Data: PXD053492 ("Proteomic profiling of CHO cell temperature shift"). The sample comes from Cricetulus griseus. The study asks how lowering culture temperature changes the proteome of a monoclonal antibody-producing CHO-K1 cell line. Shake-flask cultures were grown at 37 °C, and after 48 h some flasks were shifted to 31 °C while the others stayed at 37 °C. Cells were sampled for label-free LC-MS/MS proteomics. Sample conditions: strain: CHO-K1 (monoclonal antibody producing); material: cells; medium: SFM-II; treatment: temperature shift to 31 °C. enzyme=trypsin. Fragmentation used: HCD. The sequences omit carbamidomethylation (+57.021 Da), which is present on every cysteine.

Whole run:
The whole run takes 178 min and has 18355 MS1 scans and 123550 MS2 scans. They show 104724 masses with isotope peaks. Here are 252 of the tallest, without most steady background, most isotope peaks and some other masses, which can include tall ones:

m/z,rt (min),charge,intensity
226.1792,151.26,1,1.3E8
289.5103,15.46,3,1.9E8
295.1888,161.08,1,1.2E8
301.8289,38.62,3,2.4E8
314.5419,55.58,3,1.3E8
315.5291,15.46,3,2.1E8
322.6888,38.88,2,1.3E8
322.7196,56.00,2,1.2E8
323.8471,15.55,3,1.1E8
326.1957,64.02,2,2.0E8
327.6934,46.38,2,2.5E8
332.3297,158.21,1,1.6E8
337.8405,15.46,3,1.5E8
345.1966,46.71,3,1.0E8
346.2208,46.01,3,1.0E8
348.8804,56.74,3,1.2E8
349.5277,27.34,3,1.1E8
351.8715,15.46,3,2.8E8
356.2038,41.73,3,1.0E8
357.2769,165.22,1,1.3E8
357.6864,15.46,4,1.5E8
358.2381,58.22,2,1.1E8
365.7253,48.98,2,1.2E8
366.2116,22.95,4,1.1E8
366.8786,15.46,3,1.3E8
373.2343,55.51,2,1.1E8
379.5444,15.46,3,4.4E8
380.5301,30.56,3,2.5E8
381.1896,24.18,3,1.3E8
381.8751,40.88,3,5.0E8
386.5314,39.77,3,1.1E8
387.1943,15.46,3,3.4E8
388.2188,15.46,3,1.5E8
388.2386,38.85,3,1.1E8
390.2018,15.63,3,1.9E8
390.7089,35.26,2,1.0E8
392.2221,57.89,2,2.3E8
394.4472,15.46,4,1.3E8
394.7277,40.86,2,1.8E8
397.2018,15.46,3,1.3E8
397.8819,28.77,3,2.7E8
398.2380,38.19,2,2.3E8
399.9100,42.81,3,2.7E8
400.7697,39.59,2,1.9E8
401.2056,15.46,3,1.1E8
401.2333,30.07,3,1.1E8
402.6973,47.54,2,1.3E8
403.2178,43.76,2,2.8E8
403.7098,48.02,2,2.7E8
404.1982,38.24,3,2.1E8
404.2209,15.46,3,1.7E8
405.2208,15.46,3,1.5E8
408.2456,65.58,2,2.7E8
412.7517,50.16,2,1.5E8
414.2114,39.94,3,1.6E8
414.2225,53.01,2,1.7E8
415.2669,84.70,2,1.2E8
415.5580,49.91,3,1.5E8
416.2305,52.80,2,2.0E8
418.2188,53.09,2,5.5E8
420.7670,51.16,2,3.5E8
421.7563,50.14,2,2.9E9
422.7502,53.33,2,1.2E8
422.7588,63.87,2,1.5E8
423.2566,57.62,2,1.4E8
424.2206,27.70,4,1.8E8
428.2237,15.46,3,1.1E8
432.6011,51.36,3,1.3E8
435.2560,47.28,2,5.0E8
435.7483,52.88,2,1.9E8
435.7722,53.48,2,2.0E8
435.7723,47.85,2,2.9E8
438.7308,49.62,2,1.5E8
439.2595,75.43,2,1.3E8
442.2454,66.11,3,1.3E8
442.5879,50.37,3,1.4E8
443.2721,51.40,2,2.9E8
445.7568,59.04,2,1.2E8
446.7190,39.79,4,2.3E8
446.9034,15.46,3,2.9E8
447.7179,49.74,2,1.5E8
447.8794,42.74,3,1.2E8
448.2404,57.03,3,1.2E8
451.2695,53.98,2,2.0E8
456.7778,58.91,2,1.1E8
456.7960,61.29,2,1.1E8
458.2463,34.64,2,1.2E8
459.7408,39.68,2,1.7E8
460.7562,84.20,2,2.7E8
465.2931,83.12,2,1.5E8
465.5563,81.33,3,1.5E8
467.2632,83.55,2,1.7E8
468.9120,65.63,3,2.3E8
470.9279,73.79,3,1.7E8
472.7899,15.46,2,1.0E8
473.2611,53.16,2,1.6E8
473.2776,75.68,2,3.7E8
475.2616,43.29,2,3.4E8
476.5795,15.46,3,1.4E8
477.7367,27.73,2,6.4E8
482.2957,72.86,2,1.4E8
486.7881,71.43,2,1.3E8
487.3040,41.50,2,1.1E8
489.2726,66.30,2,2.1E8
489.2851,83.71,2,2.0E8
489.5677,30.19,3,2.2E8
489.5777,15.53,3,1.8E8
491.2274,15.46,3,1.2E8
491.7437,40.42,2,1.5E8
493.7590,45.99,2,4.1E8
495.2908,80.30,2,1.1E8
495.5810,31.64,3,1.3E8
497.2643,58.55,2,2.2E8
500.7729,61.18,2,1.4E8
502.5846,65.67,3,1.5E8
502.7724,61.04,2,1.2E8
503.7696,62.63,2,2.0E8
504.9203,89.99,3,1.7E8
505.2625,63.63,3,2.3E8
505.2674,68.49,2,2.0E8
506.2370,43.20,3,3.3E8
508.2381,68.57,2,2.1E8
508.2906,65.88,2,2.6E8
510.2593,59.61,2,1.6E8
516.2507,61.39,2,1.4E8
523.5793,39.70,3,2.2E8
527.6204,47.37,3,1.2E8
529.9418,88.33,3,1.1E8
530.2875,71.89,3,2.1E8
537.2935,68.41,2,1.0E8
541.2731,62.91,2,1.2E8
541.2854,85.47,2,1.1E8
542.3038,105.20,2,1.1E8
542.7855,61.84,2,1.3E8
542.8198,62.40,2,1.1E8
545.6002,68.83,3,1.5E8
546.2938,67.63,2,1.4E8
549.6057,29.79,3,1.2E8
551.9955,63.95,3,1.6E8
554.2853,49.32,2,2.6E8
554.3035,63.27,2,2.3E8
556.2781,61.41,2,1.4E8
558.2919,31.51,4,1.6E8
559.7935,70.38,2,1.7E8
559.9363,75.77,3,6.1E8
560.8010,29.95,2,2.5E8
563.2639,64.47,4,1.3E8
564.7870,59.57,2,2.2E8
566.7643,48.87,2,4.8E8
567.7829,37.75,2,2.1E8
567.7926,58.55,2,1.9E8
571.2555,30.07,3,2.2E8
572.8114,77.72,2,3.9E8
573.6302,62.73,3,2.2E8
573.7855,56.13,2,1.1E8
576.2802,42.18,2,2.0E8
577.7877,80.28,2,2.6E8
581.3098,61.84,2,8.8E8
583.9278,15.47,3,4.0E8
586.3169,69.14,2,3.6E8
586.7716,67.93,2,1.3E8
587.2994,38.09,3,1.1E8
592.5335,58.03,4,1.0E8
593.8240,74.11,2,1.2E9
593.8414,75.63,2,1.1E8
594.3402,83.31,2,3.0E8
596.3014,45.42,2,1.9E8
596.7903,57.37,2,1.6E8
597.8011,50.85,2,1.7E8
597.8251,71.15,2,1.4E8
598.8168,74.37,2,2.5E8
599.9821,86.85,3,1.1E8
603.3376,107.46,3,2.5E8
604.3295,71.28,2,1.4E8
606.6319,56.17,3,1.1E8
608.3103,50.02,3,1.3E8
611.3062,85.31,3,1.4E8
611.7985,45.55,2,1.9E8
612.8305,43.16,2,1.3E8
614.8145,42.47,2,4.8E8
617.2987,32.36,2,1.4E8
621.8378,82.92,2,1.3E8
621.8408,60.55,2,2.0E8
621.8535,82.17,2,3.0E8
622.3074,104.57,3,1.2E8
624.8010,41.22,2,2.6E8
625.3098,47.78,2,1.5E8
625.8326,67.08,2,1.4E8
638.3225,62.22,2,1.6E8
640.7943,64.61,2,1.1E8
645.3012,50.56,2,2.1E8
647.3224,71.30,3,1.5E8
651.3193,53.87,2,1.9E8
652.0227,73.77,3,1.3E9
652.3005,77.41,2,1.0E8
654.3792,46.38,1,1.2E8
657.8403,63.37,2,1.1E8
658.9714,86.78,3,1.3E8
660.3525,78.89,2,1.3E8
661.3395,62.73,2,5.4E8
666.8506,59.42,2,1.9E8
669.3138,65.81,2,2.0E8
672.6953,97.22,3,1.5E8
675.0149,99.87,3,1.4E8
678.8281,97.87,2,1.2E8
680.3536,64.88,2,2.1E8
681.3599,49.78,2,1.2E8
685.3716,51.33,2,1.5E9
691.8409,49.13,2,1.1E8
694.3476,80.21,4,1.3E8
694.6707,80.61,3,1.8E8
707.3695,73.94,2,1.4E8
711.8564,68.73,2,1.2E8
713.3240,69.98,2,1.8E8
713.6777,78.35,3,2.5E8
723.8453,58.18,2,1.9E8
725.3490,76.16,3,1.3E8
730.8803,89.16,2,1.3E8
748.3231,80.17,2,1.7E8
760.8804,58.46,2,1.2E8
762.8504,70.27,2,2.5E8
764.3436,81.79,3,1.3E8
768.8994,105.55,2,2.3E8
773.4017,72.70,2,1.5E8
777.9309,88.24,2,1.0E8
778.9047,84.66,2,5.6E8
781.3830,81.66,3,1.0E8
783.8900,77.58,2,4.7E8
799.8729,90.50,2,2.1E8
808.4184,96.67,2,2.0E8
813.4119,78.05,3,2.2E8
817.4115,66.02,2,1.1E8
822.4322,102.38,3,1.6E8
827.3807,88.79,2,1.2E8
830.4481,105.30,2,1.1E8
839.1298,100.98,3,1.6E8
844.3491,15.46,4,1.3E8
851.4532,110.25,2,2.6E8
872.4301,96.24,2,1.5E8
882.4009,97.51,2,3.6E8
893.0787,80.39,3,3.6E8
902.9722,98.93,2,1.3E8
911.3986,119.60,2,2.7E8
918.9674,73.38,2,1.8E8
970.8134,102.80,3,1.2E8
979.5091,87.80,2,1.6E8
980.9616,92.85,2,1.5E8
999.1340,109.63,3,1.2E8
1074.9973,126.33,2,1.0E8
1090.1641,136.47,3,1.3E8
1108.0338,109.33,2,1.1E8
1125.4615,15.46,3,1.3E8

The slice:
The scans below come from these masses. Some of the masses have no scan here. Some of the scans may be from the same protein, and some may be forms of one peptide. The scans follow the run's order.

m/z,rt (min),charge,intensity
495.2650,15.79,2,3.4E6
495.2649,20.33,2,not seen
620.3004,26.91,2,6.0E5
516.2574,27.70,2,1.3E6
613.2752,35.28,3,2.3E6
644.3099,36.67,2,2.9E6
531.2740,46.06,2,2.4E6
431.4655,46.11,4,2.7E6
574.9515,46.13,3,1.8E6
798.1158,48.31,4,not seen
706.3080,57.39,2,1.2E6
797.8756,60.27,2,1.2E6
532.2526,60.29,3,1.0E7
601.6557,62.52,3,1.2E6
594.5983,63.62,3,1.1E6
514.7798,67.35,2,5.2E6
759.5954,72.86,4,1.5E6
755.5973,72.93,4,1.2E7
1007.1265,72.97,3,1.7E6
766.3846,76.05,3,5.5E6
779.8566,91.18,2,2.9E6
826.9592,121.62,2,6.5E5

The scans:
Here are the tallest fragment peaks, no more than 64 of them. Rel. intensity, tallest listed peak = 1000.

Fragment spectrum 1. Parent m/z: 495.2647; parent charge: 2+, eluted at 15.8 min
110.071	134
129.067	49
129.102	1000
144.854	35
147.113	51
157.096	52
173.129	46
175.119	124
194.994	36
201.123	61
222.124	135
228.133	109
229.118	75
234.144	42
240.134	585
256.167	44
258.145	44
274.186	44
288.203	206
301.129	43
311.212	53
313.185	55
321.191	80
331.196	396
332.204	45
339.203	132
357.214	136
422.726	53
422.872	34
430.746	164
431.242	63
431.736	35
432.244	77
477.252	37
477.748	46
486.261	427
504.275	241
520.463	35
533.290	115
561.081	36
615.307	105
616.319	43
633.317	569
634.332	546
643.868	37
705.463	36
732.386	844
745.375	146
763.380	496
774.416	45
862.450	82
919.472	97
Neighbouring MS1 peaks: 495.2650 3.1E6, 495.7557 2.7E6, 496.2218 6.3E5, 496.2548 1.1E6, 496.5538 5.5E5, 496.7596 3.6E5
Fragment matches: 175.119 y1 +R; 288.203 y2 +L; 504.275 y4 +SE; 633.317 y5 +E; 732.386 y6 +V; 430.746 y7++ +K; 258.145 b2 +EK; 357.214 b3 +V; 486.261 b4 +E; 615.307 y5-H2O; 240.134 b2-H2O; 339.203 b3-H2O; 201.123 internal-VE-CO; 229.118 internal-VE
Match: EKVESELR
Posterior probability: 90%
Protein: 14-3-3 protein theta (Ywhaq, A0A8C2N6A1)

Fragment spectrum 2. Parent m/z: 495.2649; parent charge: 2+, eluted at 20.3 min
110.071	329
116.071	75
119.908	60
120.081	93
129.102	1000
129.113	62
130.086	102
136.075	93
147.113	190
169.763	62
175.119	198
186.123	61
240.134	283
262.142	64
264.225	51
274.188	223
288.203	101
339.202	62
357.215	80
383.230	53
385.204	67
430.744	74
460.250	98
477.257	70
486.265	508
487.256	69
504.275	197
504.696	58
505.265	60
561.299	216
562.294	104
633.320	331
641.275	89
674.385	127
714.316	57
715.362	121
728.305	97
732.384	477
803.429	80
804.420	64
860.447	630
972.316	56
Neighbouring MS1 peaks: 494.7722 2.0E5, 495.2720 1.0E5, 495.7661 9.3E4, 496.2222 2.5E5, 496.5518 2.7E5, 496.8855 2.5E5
Same precursor as scan 1, but 5 min later. Shared peaks include that scan's b3, y1, y2, y4, y5, y6 and y7++.
Fragment matches: 175.119 y1 +R; 288.203 y2 +L; 504.275 y4 +SE; 633.320 y5 +E; 732.384 y6 +V; 430.744 y7++ +K; 357.215 b3 +EKV; 486.265 y4-H2O; 487.256 y4-NH3; 715.362 y6-NH3; 240.134 b2-H2O; 339.202 b3-H2O; 129.113 imm R
Match: EKVESELR
Posterior probability: 90%
Protein: 14-3-3 protein theta (Ywhaq, A0A8C2N6A1)

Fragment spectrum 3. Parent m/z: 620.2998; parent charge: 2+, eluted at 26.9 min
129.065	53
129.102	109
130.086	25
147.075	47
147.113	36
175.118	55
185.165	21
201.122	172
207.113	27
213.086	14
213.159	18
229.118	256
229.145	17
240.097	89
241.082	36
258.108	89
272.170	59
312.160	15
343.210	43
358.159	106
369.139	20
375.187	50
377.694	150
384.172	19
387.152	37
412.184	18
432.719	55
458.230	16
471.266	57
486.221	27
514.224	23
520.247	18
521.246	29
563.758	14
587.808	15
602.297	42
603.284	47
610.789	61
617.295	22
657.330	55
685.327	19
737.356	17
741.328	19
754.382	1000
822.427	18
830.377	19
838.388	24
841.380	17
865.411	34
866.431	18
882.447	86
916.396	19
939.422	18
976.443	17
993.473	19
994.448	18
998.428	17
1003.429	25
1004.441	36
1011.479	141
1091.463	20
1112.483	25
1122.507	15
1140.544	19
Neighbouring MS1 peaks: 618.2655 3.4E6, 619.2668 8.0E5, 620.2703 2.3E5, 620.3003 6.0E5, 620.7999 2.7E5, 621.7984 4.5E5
Fragment matches: 175.118 y1 +R; 272.170 y2 +P; 343.210 y3 +A; 471.266 y4 +Q; 657.330 y6 +GE; 754.382 y7 +P; 377.694 y7++; 882.447 y8 +Q; 1011.479 y9 +E; 1140.544 y10 +E; 229.118 b2 +VE; 358.159 b3 +E; 486.221 b4 +Q; 737.356 y7-NH3; 865.411 y8-NH3; 432.719 y8-H2O++; 993.473 y9-H2O; 994.448 y9-NH3; 1122.507 y10-H2O; 201.122 a2; 240.097 internal-EQ-H2O; 258.108 internal-EQ; 369.139 internal-EEQ-H2O; 387.152 internal-EEQ; 412.184 internal-EQPG
Match: VEEQPGEQAPR
Posterior probability: 99%
Protein: Hepatoma-derived growth factor-related protein 2 (Hdgfl2, A0A8C2LZQ2)

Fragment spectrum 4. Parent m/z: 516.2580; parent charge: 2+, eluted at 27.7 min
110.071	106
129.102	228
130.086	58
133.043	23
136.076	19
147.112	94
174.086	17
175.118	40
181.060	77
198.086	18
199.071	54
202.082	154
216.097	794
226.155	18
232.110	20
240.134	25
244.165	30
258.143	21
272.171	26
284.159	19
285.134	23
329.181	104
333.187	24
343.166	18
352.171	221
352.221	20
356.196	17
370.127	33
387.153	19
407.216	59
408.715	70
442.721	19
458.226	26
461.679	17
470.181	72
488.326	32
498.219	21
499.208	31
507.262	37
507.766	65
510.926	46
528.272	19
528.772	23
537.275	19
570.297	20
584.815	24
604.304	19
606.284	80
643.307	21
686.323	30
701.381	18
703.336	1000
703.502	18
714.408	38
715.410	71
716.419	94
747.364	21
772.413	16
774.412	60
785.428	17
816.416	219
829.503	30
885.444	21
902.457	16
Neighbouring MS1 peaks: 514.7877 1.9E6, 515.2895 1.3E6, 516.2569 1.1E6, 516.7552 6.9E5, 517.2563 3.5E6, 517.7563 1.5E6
Fragment matches: 175.118 y1 +R; 333.187 y3 +SA; 606.284 y6 +GSE; 703.336 y7 +P; 352.171 y7++; 816.416 y8 +L; 408.715 y8++; 216.097 b2 +SQ; 329.181 b3 +L; 343.166 y7-H2O++; 198.086 b2-H2O; 199.071 b2-NH3
Match: SQLPGSESAR
Posterior probability: 98%
Protein: Hepatoma-derived growth factor-related protein 2 (Hdgfl2, A0A8C2LZQ2)

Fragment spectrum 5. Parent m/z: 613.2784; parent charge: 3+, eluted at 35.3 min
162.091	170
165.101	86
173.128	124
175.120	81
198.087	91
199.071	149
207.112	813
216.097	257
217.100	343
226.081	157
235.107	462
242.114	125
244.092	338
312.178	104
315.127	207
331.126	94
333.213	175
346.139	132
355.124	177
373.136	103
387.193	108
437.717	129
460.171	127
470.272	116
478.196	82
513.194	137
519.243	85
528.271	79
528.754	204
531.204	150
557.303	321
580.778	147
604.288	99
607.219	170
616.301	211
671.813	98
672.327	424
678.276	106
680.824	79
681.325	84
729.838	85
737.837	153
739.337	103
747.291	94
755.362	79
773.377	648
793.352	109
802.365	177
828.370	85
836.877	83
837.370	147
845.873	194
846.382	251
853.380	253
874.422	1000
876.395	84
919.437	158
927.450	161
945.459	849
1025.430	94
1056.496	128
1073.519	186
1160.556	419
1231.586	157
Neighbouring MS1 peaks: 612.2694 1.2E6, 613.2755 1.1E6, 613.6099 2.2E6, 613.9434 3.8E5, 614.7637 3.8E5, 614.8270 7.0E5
Fragment matches: 333.213 y3 +SVK; 470.272 y4 +H; 557.303 y5 +S; 672.327 y6 +D; 773.377 y7 +T; 387.193 y7++; 874.422 y8 +T; 437.717 y8++; 945.459 y9 +A; 1073.519 y10 +Q; 1160.556 y11 +S; 580.778 y11++; 1231.586 y12 +A; 616.301 y12++; 680.824 y13++ +E; 737.837 y14++ +N; 802.365 y15++ +E; 845.873 y16++ +S; 235.107 b2 +FS; 478.196 b4 +EN; 678.276 b6 +EA; 755.362 y7-H2O; 927.450 y9-H2O; 1056.496 y10-NH3; 528.754 y10-NH3++; 671.813 y13-H2O++; 793.352 y15-H2O++; 836.877 y16-H2O++; 217.100 b2-H2O; 346.139 b3-H2O; 747.291 b7-H2O; 837.370 b16-H2O++; 207.112 a2; 198.087 internal-SQ-H2O; 216.097 internal-SQ; 226.081 internal-EN-H2O; 244.092 internal-EN; 315.127 internal-NEA; 331.126 internal-SEN; 355.124 internal-ENE-H2O; 373.136 internal-ENE; 681.325 y13++ isotope; 846.382 y16++ isotope
Match: FSENEASQATTDSHSVK
Posterior probability: 99%
Protein: Transforming, acidic coiled-coil containing protein 1 (Tacc1, A0A8C2LAP1)

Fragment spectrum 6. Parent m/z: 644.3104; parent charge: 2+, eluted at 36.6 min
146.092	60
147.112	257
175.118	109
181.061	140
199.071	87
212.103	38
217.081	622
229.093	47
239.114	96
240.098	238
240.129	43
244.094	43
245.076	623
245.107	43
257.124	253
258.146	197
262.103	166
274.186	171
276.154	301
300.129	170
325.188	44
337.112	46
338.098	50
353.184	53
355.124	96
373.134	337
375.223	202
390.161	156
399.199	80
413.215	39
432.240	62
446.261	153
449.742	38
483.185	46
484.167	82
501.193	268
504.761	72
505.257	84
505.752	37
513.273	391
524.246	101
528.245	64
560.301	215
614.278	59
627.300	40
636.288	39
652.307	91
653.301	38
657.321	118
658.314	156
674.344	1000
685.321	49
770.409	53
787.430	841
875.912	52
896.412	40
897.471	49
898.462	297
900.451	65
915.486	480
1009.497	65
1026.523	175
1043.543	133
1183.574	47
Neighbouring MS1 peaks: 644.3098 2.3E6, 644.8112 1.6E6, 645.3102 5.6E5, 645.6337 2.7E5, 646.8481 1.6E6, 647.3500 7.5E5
Fragment matches: 147.112 y1 +K; 276.154 y2 +E; 375.223 y3 +V; 446.261 y4 +A; 560.301 y5 +N; 674.344 y6 +N; 787.430 y7 +I; 915.486 y8 +Q; 1043.543 y9 +Q; 245.076 b2 +DE; 373.134 b3 +Q; 501.193 b4 +Q; 614.278 b5 +I; 258.146 y2-H2O; 657.321 y6-NH3; 770.409 y7-NH3; 897.471 y8-H2O; 898.462 y8-NH3; 1026.523 y9-NH3; 513.273 y9-H2O++; 355.124 b3-H2O; 483.185 b4-H2O; 484.167 b4-NH3; 217.081 a2; 229.093 internal-NN; 257.124 internal-QQ; 300.129 internal-NNA; 399.199 internal-NNAV; 413.215 internal-INNA
Match: DEQQINNAVEK
Posterior probability: 99%
Protein: Hydroxysteroid dehydrogenase-like protein 2 (I79_012714, G3HPK0)

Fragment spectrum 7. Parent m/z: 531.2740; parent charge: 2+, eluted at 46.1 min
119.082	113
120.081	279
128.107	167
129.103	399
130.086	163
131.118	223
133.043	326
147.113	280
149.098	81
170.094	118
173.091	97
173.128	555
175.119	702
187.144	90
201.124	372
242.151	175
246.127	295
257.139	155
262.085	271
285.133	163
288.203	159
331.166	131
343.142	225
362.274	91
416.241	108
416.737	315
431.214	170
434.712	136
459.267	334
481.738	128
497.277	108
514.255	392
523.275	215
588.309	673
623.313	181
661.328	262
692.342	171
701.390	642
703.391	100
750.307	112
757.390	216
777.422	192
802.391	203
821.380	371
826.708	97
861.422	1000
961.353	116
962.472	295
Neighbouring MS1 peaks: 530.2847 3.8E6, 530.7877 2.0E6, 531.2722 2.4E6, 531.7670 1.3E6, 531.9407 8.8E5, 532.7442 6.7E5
Fragment matches: 175.119 y1 +R; 288.203 y2 +L; 459.267 y4 +NG; 588.309 y5 +E; 701.390 y6 +L; 861.422 y7 +C; 431.214 y7++; 962.472 y8 +T; 481.738 y8++; 201.124 b2 +VT; 343.142 b3-H2O; 173.128 a2; 262.085 internal-TC; 133.043 imm C(cam)
Match: VTCLENGLR
Posterior probability: 99%
Protein: Mitochondrial-processing peptidase subunit beta (Pmpcb, A0A8C2M9B3)

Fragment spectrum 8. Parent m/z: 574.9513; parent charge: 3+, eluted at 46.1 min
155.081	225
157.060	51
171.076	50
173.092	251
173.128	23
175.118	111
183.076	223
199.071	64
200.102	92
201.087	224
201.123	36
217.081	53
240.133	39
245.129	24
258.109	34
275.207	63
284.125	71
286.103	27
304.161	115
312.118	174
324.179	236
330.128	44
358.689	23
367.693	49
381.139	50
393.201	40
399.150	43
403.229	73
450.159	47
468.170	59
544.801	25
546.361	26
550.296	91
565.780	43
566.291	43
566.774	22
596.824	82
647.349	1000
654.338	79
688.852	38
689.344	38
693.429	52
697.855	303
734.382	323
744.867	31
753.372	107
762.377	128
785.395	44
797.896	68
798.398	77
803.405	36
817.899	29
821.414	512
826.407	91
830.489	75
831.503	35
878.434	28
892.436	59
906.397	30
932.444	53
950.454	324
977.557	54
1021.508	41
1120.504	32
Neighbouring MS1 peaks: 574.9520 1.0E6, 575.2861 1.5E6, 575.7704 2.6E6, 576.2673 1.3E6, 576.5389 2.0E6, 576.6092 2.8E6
Fragment matches: 275.207 y2 +KK; 546.361 y5 +TGI; 693.429 y6 +F; 830.489 y7 +H; 977.557 y8 +F; 596.824 y10++ +SQ; 654.338 y11++ +D; 697.855 y12++ +S; 762.377 y13++ +E; 797.896 y14++ +A; 826.407 y15++ +G; 200.102 b3 +AGA; 544.801 y9-NH3++; 688.852 y12-H2O++; 689.344 y12-NH3++; 753.372 y13-H2O++; 817.899 y15-NH3++; 258.109 internal-GAE; 798.398 y14++ isotope
Match: AGAESDSQFHFTGIKK
Posterior probability: 99%
Protein: ATP synthase membrane subunit DAPIT, mitochondrial (Atp5mk, A0A3L7HY44)

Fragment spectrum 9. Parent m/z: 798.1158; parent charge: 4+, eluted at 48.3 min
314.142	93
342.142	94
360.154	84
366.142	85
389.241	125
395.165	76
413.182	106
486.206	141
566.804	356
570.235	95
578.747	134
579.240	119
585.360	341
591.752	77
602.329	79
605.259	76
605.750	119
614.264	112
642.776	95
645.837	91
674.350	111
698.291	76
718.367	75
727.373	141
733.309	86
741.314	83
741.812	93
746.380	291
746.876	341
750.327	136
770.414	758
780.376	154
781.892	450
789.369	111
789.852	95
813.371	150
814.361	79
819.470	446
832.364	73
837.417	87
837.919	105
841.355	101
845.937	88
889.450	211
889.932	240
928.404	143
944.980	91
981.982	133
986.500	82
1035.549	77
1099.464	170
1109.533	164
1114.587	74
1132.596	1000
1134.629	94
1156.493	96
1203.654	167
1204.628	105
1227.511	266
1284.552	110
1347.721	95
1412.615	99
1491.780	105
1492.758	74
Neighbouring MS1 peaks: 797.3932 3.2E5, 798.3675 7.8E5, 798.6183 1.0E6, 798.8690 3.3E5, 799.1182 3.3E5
Fragment matches: 389.241 y3 +LEK; 585.360 y5 +PV; 819.470 y7 +PH; 1035.549 y9 +SE; 1132.596 y10 +P; 566.804 y10++; 1203.654 y11 +A; 602.329 y11++; 645.837 y12++ +S; 1347.721 y13 +G; 674.350 y13++; 1491.780 y15 +GS; 746.380 y15++; 781.892 y16++ +A; 845.937 y17++ +Q; 889.450 y18++ +S; 981.982 y20++ +GQ; 813.371 b9; 928.404 b10 +D; 1099.464 b12 +GN; 1156.493 b13 +G; 578.747 b13++; 1227.511 b14 +A; 614.264 b14++; 1284.552 b15 +G; 642.776 b15++; 1412.615 b16 +Q; 750.327 b17++ +S; 814.361 b18++ +Q; 1114.587 y10-H2O; 837.417 y17-NH3++; 944.980 y19-NH3++; 570.235 b13-NH3++; 605.259 b14-H2O++; 605.750 b14-NH3++; 698.291 b16-NH3++; 741.314 b17-H2O++; 741.812 b17-NH3++; 841.355 b19-NH3++; 746.876 y15++ isotope; 837.919 y17-NH3++ isotope
Match: GSGFGHNGVDGNGAGQSQAGSGSAPSEPHPVLEK
Posterior probability: 99%
Protein: YTH domain-containing family protein (Ythdf2, A0A8C2MDM8)

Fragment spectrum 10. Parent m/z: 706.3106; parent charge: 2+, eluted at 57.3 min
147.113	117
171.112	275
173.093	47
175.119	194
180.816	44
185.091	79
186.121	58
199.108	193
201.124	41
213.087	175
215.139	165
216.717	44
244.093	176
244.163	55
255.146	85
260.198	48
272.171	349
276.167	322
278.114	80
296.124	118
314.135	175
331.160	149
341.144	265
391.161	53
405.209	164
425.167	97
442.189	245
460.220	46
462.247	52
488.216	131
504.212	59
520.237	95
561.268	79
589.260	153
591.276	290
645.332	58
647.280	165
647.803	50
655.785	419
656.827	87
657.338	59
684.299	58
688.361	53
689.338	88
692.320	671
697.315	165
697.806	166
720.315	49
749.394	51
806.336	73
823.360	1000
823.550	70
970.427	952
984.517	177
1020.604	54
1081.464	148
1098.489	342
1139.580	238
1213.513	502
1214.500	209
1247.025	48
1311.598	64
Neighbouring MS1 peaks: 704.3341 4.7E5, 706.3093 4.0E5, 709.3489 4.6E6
Fragment matches: 175.119 y1 +R; 276.167 y2 +T; 405.209 y3 +E; 520.237 y4 +D; 591.276 y5 +A; 692.320 y6 +T; 823.360 y7 +M; 970.427 y8 +F; 1098.489 y9 +Q; 1213.513 y10 +D; 655.785 y11++ +P; 199.108 b2 +TP; 314.135 b3 +D; 442.189 b4 +Q; 589.260 b5 +F; 806.336 y7-NH3; 1081.464 y9-NH3; 647.280 y11-NH3++; 296.124 b3-H2O; 425.167 b4-NH3; 171.112 a2; 561.268 a5; 697.315 precursor-H2O++; 697.806 precursor-NH3++; 173.093 internal-TA; 185.091 internal-PD-CO; 213.087 internal-PD; 244.093 internal-DQ; 341.144 internal-PDQ; 391.161 internal-DQF; 488.216 internal-PDQF
Match: TPDQFMTADETR
Posterior probability: 99%
Protein: CD44 antigen (CD44, P20944)

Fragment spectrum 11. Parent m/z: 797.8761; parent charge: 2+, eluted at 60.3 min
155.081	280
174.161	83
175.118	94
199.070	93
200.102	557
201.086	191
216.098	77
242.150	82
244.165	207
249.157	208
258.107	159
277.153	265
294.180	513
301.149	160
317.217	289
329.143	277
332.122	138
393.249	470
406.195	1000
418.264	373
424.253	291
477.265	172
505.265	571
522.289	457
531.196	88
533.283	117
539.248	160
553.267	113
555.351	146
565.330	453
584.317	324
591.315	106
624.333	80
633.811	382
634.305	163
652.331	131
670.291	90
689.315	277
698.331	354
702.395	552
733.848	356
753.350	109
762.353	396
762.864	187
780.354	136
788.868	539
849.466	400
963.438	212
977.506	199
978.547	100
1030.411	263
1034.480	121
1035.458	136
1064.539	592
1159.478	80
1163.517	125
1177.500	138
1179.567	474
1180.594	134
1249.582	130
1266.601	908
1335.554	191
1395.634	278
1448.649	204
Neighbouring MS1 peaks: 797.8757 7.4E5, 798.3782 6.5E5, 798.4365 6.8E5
Against scan 8, this peptide measures about 128.09 Da lighter. Recurring here: scan 8's b3. Moved by the same mass, divided by the ion's charge: scan 8's y5 to 418.264 (y4 here), y6 to 565.330 (y5 here), y7 to 702.395 (y6 here), y8 to 849.466 (y7 here), y12++ to 633.811 (y11++ here).
Fragment matches: 317.217 y3 +GIK; 418.264 y4 +T; 565.330 y5 +F; 702.395 y6 +H; 849.466 y7 +F; 977.506 y8 +Q; 1064.539 y9 +S; 1179.567 y10 +D; 1266.601 y11 +S; 633.811 y11++; 1395.634 y12 +E; 698.331 y12++; 733.848 y13++ +A; 762.353 y14++ +G; 200.102 b3 +AGA; 329.143 b4 +E; 531.196 b6 +SD; 1030.411 b10; 1177.500 b11 +F; 1335.554 b13 +TG; 1448.649 b14 +I; 1249.582 y11-NH3; 689.315 y12-H2O++; 753.350 y14-H2O++; 1159.478 b11-H2O; 301.149 a4; 788.868 precursor-H2O++; 201.086 internal-AE; 216.098 internal-SQ; 258.107 internal-GAE
Match: AGAESDSQFHFTGIK
Posterior probability: 99%
Protein: ATP synthase membrane subunit DAPIT, mitochondrial (Atp5mk, A0A3L7HY44)

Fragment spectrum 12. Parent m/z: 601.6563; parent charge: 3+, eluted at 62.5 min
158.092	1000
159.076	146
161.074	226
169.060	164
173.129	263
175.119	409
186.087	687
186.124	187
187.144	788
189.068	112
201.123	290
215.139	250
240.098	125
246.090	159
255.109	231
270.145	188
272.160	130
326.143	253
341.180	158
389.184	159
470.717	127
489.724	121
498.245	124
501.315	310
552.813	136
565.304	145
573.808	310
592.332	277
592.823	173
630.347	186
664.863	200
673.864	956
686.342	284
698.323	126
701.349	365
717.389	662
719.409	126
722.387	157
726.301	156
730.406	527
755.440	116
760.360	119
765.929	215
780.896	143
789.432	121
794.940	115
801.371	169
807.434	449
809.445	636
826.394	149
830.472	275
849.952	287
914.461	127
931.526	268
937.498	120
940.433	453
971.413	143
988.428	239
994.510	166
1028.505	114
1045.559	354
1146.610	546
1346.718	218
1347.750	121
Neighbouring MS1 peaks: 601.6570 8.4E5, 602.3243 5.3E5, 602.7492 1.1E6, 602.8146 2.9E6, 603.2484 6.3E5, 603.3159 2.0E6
Fragment matches: 175.119 y1 +R; 501.315 y4 +PTK; 717.389 y6 +DT; 830.472 y7 +L; 931.526 y8 +T; 1045.559 y9 +N; 1146.610 y10 +T; 573.808 y10++; 630.347 y11++ +L; 1346.718 y12 +S; 673.864 y12++; 730.406 y13++ +I; 765.929 y14++ +A; 809.445 y15++ +S; 186.087 b2 +NA; 565.304 y10-NH3++; 664.863 y12-H2O++; 169.060 b2-NH3; 255.109 b3-H2O; 326.143 b4-H2O; 158.092 a2; 159.076 internal-AS; 173.129 internal-IS-CO; 187.144 internal-LT-CO; 201.123 internal-IS; 215.139 internal-LT; 272.160 internal-SAI
Match: NASAISLTNTLDTPTKR
Posterior probability: 99%
Protein: Hydroxysteroid dehydrogenase-like protein 2 (I79_012714, G3HPK0)

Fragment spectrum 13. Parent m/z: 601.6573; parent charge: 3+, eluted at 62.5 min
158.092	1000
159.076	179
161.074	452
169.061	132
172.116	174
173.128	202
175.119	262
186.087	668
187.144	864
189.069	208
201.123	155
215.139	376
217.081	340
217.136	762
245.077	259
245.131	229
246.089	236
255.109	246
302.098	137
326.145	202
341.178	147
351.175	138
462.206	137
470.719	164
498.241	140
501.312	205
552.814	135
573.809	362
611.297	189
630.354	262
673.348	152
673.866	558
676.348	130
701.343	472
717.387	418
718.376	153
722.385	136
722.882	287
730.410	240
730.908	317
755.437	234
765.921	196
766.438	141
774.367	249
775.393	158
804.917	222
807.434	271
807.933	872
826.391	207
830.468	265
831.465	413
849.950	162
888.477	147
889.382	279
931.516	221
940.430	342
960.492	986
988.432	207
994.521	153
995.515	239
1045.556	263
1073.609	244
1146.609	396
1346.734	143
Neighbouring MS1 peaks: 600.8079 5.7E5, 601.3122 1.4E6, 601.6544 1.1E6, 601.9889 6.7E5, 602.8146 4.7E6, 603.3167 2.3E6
Same precursor as scan 12 and at about the same time. The peaks in common include scan 12's y9, y10, y10++, y11++, y12, y12++, y13++ and y14++.
Fragment matches: 175.119 y1 +R; 501.312 y4 +PTK; 717.387 y6 +DT; 830.468 y7 +L; 931.516 y8 +T; 1045.556 y9 +N; 1146.609 y10 +T; 573.809 y10++; 630.354 y11++ +L; 1346.734 y12 +S; 673.866 y12++; 730.410 y13++ +I; 765.921 y14++ +A; 186.087 b2 +NA; 169.061 b2-NH3; 255.109 b3-H2O; 326.145 b4-H2O; 158.092 a2; 730.908 y13++ isotope
Match: NASAISLTNTLDTPTKR
Posterior probability: 99%
Protein: Hydroxysteroid dehydrogenase-like protein 2 (I79_012714, G3HPK0)

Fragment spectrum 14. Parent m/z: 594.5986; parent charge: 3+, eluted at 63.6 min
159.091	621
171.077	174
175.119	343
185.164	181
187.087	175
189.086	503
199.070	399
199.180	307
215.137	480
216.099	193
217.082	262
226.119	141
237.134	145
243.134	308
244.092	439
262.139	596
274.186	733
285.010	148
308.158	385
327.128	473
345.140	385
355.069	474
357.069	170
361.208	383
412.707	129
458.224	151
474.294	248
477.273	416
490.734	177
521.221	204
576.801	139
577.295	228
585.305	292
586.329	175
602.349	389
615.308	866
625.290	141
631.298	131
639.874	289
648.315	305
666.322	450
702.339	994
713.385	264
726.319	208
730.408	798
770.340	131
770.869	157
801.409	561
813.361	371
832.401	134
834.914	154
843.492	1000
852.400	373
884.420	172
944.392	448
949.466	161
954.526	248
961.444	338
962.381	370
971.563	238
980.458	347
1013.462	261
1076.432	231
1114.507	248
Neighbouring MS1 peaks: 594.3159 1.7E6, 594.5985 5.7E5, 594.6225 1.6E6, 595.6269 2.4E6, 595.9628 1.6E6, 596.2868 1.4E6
Fragment matches: 884.420 y8; 1013.462 y9 +E; 1114.507 y10 +T; 631.298 y11++ +F; 770.340 y13++ +YD; 243.134 b2 +LE; 521.221 b4 +YD; 215.137 a2
Match: LEYDFTEDGEHVEAK
Posterior probability: 90%
Protein: Transforming, acidic coiled-coil containing protein 1 (Tacc1, A0A8C2LAP1)

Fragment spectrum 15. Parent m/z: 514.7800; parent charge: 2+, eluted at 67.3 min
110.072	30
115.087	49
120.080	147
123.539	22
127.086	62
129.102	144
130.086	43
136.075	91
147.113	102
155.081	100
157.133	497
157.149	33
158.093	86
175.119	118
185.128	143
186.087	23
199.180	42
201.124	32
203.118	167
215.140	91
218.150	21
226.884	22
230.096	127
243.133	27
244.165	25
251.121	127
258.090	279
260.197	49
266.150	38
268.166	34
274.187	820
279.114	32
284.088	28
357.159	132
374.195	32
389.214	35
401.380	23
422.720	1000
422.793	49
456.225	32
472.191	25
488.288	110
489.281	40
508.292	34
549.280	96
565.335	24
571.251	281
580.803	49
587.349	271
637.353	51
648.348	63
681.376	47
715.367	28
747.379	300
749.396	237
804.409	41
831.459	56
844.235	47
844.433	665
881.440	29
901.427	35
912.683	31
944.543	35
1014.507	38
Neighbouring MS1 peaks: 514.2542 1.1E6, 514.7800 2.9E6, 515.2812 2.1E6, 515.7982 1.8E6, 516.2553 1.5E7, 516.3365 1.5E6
Fragment matches: 175.119 y1 +R; 274.187 y2 +V; 389.214 y3 +D; 587.349 y5 +VV; 747.379 y6 +C; 374.195 y6++; 844.433 y7 +P; 422.720 y7++; 185.128 b2 +AL; 158.093 y1-NH3; 157.133 a2; 230.096 internal-PC-CO; 258.090 internal-PC; 357.159 internal-PCV; 456.225 internal-PCVV; 571.251 internal-PCVVD
Match: ALPCVVDVR
Posterior probability: 99%
Protein: Hydroxysteroid dehydrogenase-like protein 2 (I79_012714, G3HPK0)

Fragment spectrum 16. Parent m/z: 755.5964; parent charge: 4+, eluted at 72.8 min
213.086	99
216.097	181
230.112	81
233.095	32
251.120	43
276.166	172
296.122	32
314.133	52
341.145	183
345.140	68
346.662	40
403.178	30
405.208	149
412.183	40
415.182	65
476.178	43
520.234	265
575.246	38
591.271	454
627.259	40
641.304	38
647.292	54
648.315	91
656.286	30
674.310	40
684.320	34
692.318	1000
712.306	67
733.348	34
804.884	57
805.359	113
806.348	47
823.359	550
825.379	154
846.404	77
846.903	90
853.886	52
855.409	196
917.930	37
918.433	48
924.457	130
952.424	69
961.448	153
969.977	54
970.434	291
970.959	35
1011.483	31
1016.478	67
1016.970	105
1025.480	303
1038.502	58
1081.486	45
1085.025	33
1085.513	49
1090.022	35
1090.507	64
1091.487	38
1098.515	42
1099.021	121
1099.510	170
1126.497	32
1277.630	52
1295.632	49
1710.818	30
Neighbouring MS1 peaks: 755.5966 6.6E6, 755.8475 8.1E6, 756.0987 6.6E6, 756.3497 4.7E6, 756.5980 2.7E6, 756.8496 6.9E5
Compared with scan 10, this peptide measures about 1607.75 Da heavier. Recurring here: scan 10's y2, y3, y4, y5, y6, y7 and y8.
Fragment matches: 276.166 y2 +TR; 405.208 y3 +E; 520.234 y4 +D; 591.271 y5 +A; 692.318 y6 +T; 346.662 y6++; 823.359 y7 +M; 412.183 y7++; 970.434 y8 +F; 216.097 b2 +SQ; 345.140 b3 +E; 476.178 b4 +M; 575.246 b5 +V; 712.306 b6 +H; 924.457 b8 +LV; 1038.502 b9 +N; 1295.632 b11 +KE; 804.884 b14++ +PSE; 855.409 b15++ +T; 961.448 b17++ +PD; 641.304 b17+++; 1025.480 b18++ +Q; 1099.021 b19++ +F; 674.310 y6-H2O; 403.178 y7-H2O++; 952.424 y8-H2O; 1277.630 b11-H2O; 846.404 b15-H2O++; 846.903 b15-NH3++; 1016.478 b18-H2O++; 1016.970 b18-NH3++; 1090.507 b19-NH3++; 213.086 internal-PD; 233.095 internal-MT; 296.122 internal-EPS-H2O; 314.133 internal-EPS; 341.145 internal-PDQ; 415.182 internal-PSET; 627.259 internal-PSETPD
Match: SQEMVHLVNKEPSETPDQFMTADETR
Posterior probability: 99%
Protein: CD44 antigen (CD44, P20944)

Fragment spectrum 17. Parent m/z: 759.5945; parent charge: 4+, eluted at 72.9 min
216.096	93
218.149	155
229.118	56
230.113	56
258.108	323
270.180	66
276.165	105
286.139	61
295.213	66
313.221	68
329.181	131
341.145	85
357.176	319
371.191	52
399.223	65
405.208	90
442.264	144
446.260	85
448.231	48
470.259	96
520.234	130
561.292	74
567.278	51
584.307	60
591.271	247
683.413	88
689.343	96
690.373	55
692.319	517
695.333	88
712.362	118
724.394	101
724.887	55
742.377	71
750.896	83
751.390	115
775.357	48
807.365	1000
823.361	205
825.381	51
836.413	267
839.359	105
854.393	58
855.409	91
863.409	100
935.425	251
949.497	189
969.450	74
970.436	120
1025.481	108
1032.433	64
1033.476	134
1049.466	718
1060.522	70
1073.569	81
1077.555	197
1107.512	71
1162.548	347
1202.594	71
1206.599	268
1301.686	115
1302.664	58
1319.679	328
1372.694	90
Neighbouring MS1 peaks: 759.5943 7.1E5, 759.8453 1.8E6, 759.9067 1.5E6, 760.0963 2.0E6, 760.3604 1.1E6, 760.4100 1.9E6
Compared with scan 16, this peptide measures about 15.99 Da heavier. Recurring here: that scan's b2, y2, y3, y4, y5, y6 and y7. Shifted by that mass, divided by the ion's charge: that scan's b15++ to 863.409, b17++ to 969.450, b18++ to 1033.476.
Fragment matches: 276.165 y2 +TR; 405.208 y3 +E; 520.234 y4 +D; 591.271 y5 +A; 692.319 y6 +T; 823.361 y7 +M; 216.096 b2 +SQ; 863.409 b15++; 969.450 b17++ +PD; 1033.476 b18++ +Q; 854.393 b15-H2O++
Match: SQEM(ox)VHLVNKEPSETPDQFMTADETR
Posterior probability: 85%
Protein: CD44 antigen (CD44, P20944)
Likely interfering peptide: AGEVINQPMMMAAR, 2+, precursor 759.86. Ions: 258.108 b3; 357.176 b4; 448.231 y4; 470.259 b5; 712.362 b7; 807.365 y7; 935.425 y8; 1049.466 y9; 1162.548 y10

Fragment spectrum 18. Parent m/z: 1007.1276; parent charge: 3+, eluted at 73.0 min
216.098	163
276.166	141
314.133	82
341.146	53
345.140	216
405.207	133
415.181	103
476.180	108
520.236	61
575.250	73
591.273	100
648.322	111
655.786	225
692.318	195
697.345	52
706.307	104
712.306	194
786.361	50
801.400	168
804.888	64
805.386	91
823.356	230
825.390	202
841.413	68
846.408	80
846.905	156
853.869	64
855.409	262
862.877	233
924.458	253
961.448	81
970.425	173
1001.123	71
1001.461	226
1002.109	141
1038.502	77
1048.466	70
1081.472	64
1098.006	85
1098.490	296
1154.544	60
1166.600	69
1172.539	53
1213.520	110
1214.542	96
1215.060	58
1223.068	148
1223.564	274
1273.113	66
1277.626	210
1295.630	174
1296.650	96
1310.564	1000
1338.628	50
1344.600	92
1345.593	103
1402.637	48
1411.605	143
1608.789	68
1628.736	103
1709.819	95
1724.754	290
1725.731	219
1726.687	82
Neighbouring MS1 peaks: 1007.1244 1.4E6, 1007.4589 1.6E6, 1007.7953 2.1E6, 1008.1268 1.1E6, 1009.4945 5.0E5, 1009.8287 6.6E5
The same neutral mass as scan 16, in a different charge state and at about the same time. Shared peaks include that scan's b17++, y2, y3, y4, y5, y6, y7 and y8.
Fragment matches: 276.166 y2 +TR; 405.207 y3 +E; 520.236 y4 +D; 591.273 y5 +A; 692.318 y6 +T; 823.356 y7 +M; 970.425 y8 +F; 1098.490 y9 +Q; 1213.520 y10 +D; 1310.564 y11 +P; 655.786 y11++; 1411.605 y12 +T; 706.307 y12++; 1724.754 y15 +PSE; 862.877 y15++; 1048.466 y18++ +NKE; 1098.006 y19++ +V; 1154.544 y20++ +L; 1223.068 y21++ +H; 1402.637 y24++ +EMV; 216.098 b2 +SQ; 345.140 b3 +E; 476.180 b4 +M; 575.250 b5 +V; 712.306 b6 +H; 825.390 b7 +L; 924.458 b8 +V; 1038.502 b9 +N; 1166.600 b10 +K; 1295.630 b11 +E; 648.322 b11++; 1608.789 b14 +PSE; 804.888 b14++; 1709.819 b15 +T; 855.409 b15++; 961.448 b17++ +PD; 1215.060 b21++; 1081.472 y9-NH3; 853.869 y15-H2O++; 1214.542 y21-NH3++; 1277.626 b11-H2O; 846.408 b15-H2O++; 846.905 b15-NH3++; 1001.123 precursor-H2O+++; 1001.461 precursor-NH3+++; 314.133 internal-EPS; 341.146 internal-PDQ; 415.181 internal-PSET; 805.386 b14++ isotope; 1223.564 y21++ isotope
Match: SQEMVHLVNKEPSETPDQFMTADETR
Posterior probability: 99%
Protein: CD44 antigen (CD44, P20944)

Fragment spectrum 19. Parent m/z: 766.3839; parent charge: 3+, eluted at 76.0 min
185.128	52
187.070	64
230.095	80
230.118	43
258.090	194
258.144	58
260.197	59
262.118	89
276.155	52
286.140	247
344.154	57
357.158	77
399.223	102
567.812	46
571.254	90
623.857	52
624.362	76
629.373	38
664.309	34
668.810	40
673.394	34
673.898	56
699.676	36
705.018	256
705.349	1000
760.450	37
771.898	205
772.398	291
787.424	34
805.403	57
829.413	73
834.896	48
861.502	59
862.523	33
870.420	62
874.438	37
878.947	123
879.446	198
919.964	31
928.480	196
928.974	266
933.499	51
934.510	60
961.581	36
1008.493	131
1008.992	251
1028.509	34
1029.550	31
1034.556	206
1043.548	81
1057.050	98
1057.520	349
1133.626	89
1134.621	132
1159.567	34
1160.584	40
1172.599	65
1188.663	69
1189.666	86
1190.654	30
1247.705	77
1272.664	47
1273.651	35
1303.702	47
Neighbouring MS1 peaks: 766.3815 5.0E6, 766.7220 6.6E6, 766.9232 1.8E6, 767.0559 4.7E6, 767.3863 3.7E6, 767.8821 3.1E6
Against scan 6, this peptide measures about 1009.52 Da heavier. The peaks in common include that scan's y2, y7 and y9.
Fragment matches: 276.155 y2 +EK; 787.424 y7; 1043.548 y9 +QQ; 1172.599 y10 +E; 771.898 y13++ +VRD; 829.413 y14++ +D; 878.947 y15++ +V; 928.480 y16++ +V; 1008.493 y17++ +C; 705.018 y18+++ +P; 185.128 b2 +AL; 258.144 y2-H2O; 919.964 y16-NH3++; 772.398 y13++ isotope; 879.446 y15++ isotope; 928.974 y16++ isotope; 1008.992 y17++ isotope
Match: ALPCVVDVRDEQQINNAVEK
Posterior probability: 99%
Protein: Hydroxysteroid dehydrogenase-like protein 2 (I79_012714, G3HPK0)

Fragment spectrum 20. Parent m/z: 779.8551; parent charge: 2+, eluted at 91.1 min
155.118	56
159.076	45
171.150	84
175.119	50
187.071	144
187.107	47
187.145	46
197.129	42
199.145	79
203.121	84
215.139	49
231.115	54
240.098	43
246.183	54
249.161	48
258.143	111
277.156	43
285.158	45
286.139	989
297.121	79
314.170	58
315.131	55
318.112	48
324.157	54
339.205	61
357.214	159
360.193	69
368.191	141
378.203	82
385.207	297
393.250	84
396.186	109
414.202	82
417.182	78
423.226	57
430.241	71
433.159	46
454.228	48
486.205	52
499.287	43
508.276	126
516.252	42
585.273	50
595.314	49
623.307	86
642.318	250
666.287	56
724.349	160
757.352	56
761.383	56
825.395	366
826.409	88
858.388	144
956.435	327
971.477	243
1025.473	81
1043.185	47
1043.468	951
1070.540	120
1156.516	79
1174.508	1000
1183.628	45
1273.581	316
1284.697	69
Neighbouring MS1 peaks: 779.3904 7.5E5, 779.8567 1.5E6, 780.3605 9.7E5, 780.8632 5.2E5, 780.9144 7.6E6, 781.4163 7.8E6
Fragment matches: 246.183 y2 +VK; 393.250 y3 +F; 508.276 y4 +D; 623.307 y5 +D; 724.349 y6 +T; 825.395 y7 +T; 956.435 y8 +M; 1043.468 y9 +S; 1174.508 y10 +M; 1273.581 y11 +V; 187.071 b2 +AD; 286.139 b3 +V; 385.207 b4 +V; 516.252 b5 +M; 585.273 b6-H2O; 159.076 a2; 258.143 a3; 357.214 a4; 171.150 internal-VV-CO; 199.145 internal-VV; 203.121 internal-VM-CO; 231.115 internal-VM; 314.170 internal-DVV; 433.159 internal-TTDD
Match: ADVVMSMTTDDFVK
Posterior probability: 99%
Protein: Hydroxysteroid dehydrogenase-like protein 2 (I79_012714, G3HPK0)

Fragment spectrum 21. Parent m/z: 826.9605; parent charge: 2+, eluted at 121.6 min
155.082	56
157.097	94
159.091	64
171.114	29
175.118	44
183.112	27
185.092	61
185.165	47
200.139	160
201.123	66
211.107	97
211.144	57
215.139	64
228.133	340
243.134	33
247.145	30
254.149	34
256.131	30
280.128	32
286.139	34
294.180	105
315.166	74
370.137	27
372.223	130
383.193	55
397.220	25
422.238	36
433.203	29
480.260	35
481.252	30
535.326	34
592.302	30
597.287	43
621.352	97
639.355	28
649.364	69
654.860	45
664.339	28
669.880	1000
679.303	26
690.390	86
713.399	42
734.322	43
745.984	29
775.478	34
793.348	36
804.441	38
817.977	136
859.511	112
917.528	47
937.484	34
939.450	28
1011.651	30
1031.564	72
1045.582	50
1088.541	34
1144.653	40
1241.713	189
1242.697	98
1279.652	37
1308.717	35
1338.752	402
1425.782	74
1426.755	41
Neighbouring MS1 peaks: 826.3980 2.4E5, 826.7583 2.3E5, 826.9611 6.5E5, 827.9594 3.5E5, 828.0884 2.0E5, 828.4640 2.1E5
Fragment matches: 294.180 y2 +FK; 480.260 y3 +W; 690.390 y5 +PL; 804.441 y6 +N; 917.528 y7 +L; 1031.564 y8 +N; 1144.653 y9 +L; 1241.713 y10 +P; 621.352 y10++; 1338.752 y11 +P; 669.880 y11++; 1425.782 y12 +S; 713.399 y12++; 228.133 b2 +NL; 315.166 b3 +S; 211.107 b2-NH3; 200.139 a2; 157.097 internal-SP-CO; 183.112 internal-LS-H2O; 185.092 internal-SP; 201.123 internal-LS; 211.144 internal-PL; 397.220 internal-PLW; 422.238 internal-PPLN; 535.326 internal-PPLNL; 649.364 internal-PPLNLN; 159.091 imm W
Match: NLSPPLNLNPLWFK
Posterior probability: 99%
Protein: Hydroxysteroid dehydrogenase-like protein 2 (I79_012714, G3HPK0)

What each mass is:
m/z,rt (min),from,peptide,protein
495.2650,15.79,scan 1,EKVESELR,Ywhaq
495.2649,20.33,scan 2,EKVESELR,Ywhaq
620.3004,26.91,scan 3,VEEQPGEQAPR,Hdgfl2
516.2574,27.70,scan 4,SQLPGSESAR,Hdgfl2
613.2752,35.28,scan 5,FSENEASQATTDSHSVK,Tacc1
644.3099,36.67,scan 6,DEQQINNAVEK,Hydroxysteroid dehydrogenase-like protein 2 (G3HPK0)
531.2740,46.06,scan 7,VTCLENGLR,Pmpcb
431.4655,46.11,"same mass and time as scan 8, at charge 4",AGAESDSQFHFTGIKK,Atp5mk
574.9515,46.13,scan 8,AGAESDSQFHFTGIKK,Atp5mk
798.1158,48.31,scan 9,GSGFGHNGVDGNGAGQSQAGSGSAPSEPHPVLEK,Ythdf2
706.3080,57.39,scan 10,TPDQFMTADETR,CD44
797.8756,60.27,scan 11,AGAESDSQFHFTGIK,Atp5mk
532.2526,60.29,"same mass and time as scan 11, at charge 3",AGAESDSQFHFTGIK,Atp5mk
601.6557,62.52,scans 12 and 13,NASAISLTNTLDTPTKR,Hydroxysteroid dehydrogenase-like protein 2 (G3HPK0)
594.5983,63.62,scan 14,LEYDFTEDGEHVEAK,Tacc1
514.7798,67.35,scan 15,ALPCVVDVR,Hydroxysteroid dehydrogenase-like protein 2 (G3HPK0)
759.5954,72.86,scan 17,SQEM(ox)VHLVNKEPSETPDQFMTADETR,CD44
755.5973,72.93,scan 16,SQEMVHLVNKEPSETPDQFMTADETR,CD44
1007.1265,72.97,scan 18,SQEMVHLVNKEPSETPDQFMTADETR,CD44
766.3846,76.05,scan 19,ALPCVVDVRDEQQINNAVEK,Hydroxysteroid dehydrogenase-like protein 2 (G3HPK0)
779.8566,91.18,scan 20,ADVVMSMTTDDFVK,Hydroxysteroid dehydrogenase-like protein 2 (G3HPK0)
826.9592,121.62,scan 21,NLSPPLNLNPLWFK,Hydroxysteroid dehydrogenase-like protein 2 (G3HPK0)

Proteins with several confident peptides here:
- Scans 3 and 4: 2 peptides of Hepatoma-derived growth factor-related protein 2 (Hdgfl2, A0A8C2LZQ2). These scans cover residues 410-419 and 570-580 of its 666 residues.
- Scans 5 and 14: 2 peptides of Transforming, acidic coiled-coil containing protein 1 (Tacc1, A0A8C2LAP1). These scans cover residues 118-134 and 317-331 of its 769 residues.
- Scans 6, 12, 13, 15, 19, 20 and 21: 6 peptides of Hydroxysteroid dehydrogenase-like protein 2 (I79_012714, G3HPK0). These scans cover residues 68-87, 101-117, 150-163 and 462-475 of its 515 residues.
- Scans 8 and 11: 2 peptides of ATP synthase membrane subunit DAPIT, mitochondrial (Atp5mk, A0A3L7HY44). These scans cover residues 2-17 of its 58 residues.
- Scans 10, 16, 17 and 18: 2 peptides of CD44 antigen (CD44, P20944). These scans cover residues 326-351 of its 362 residues.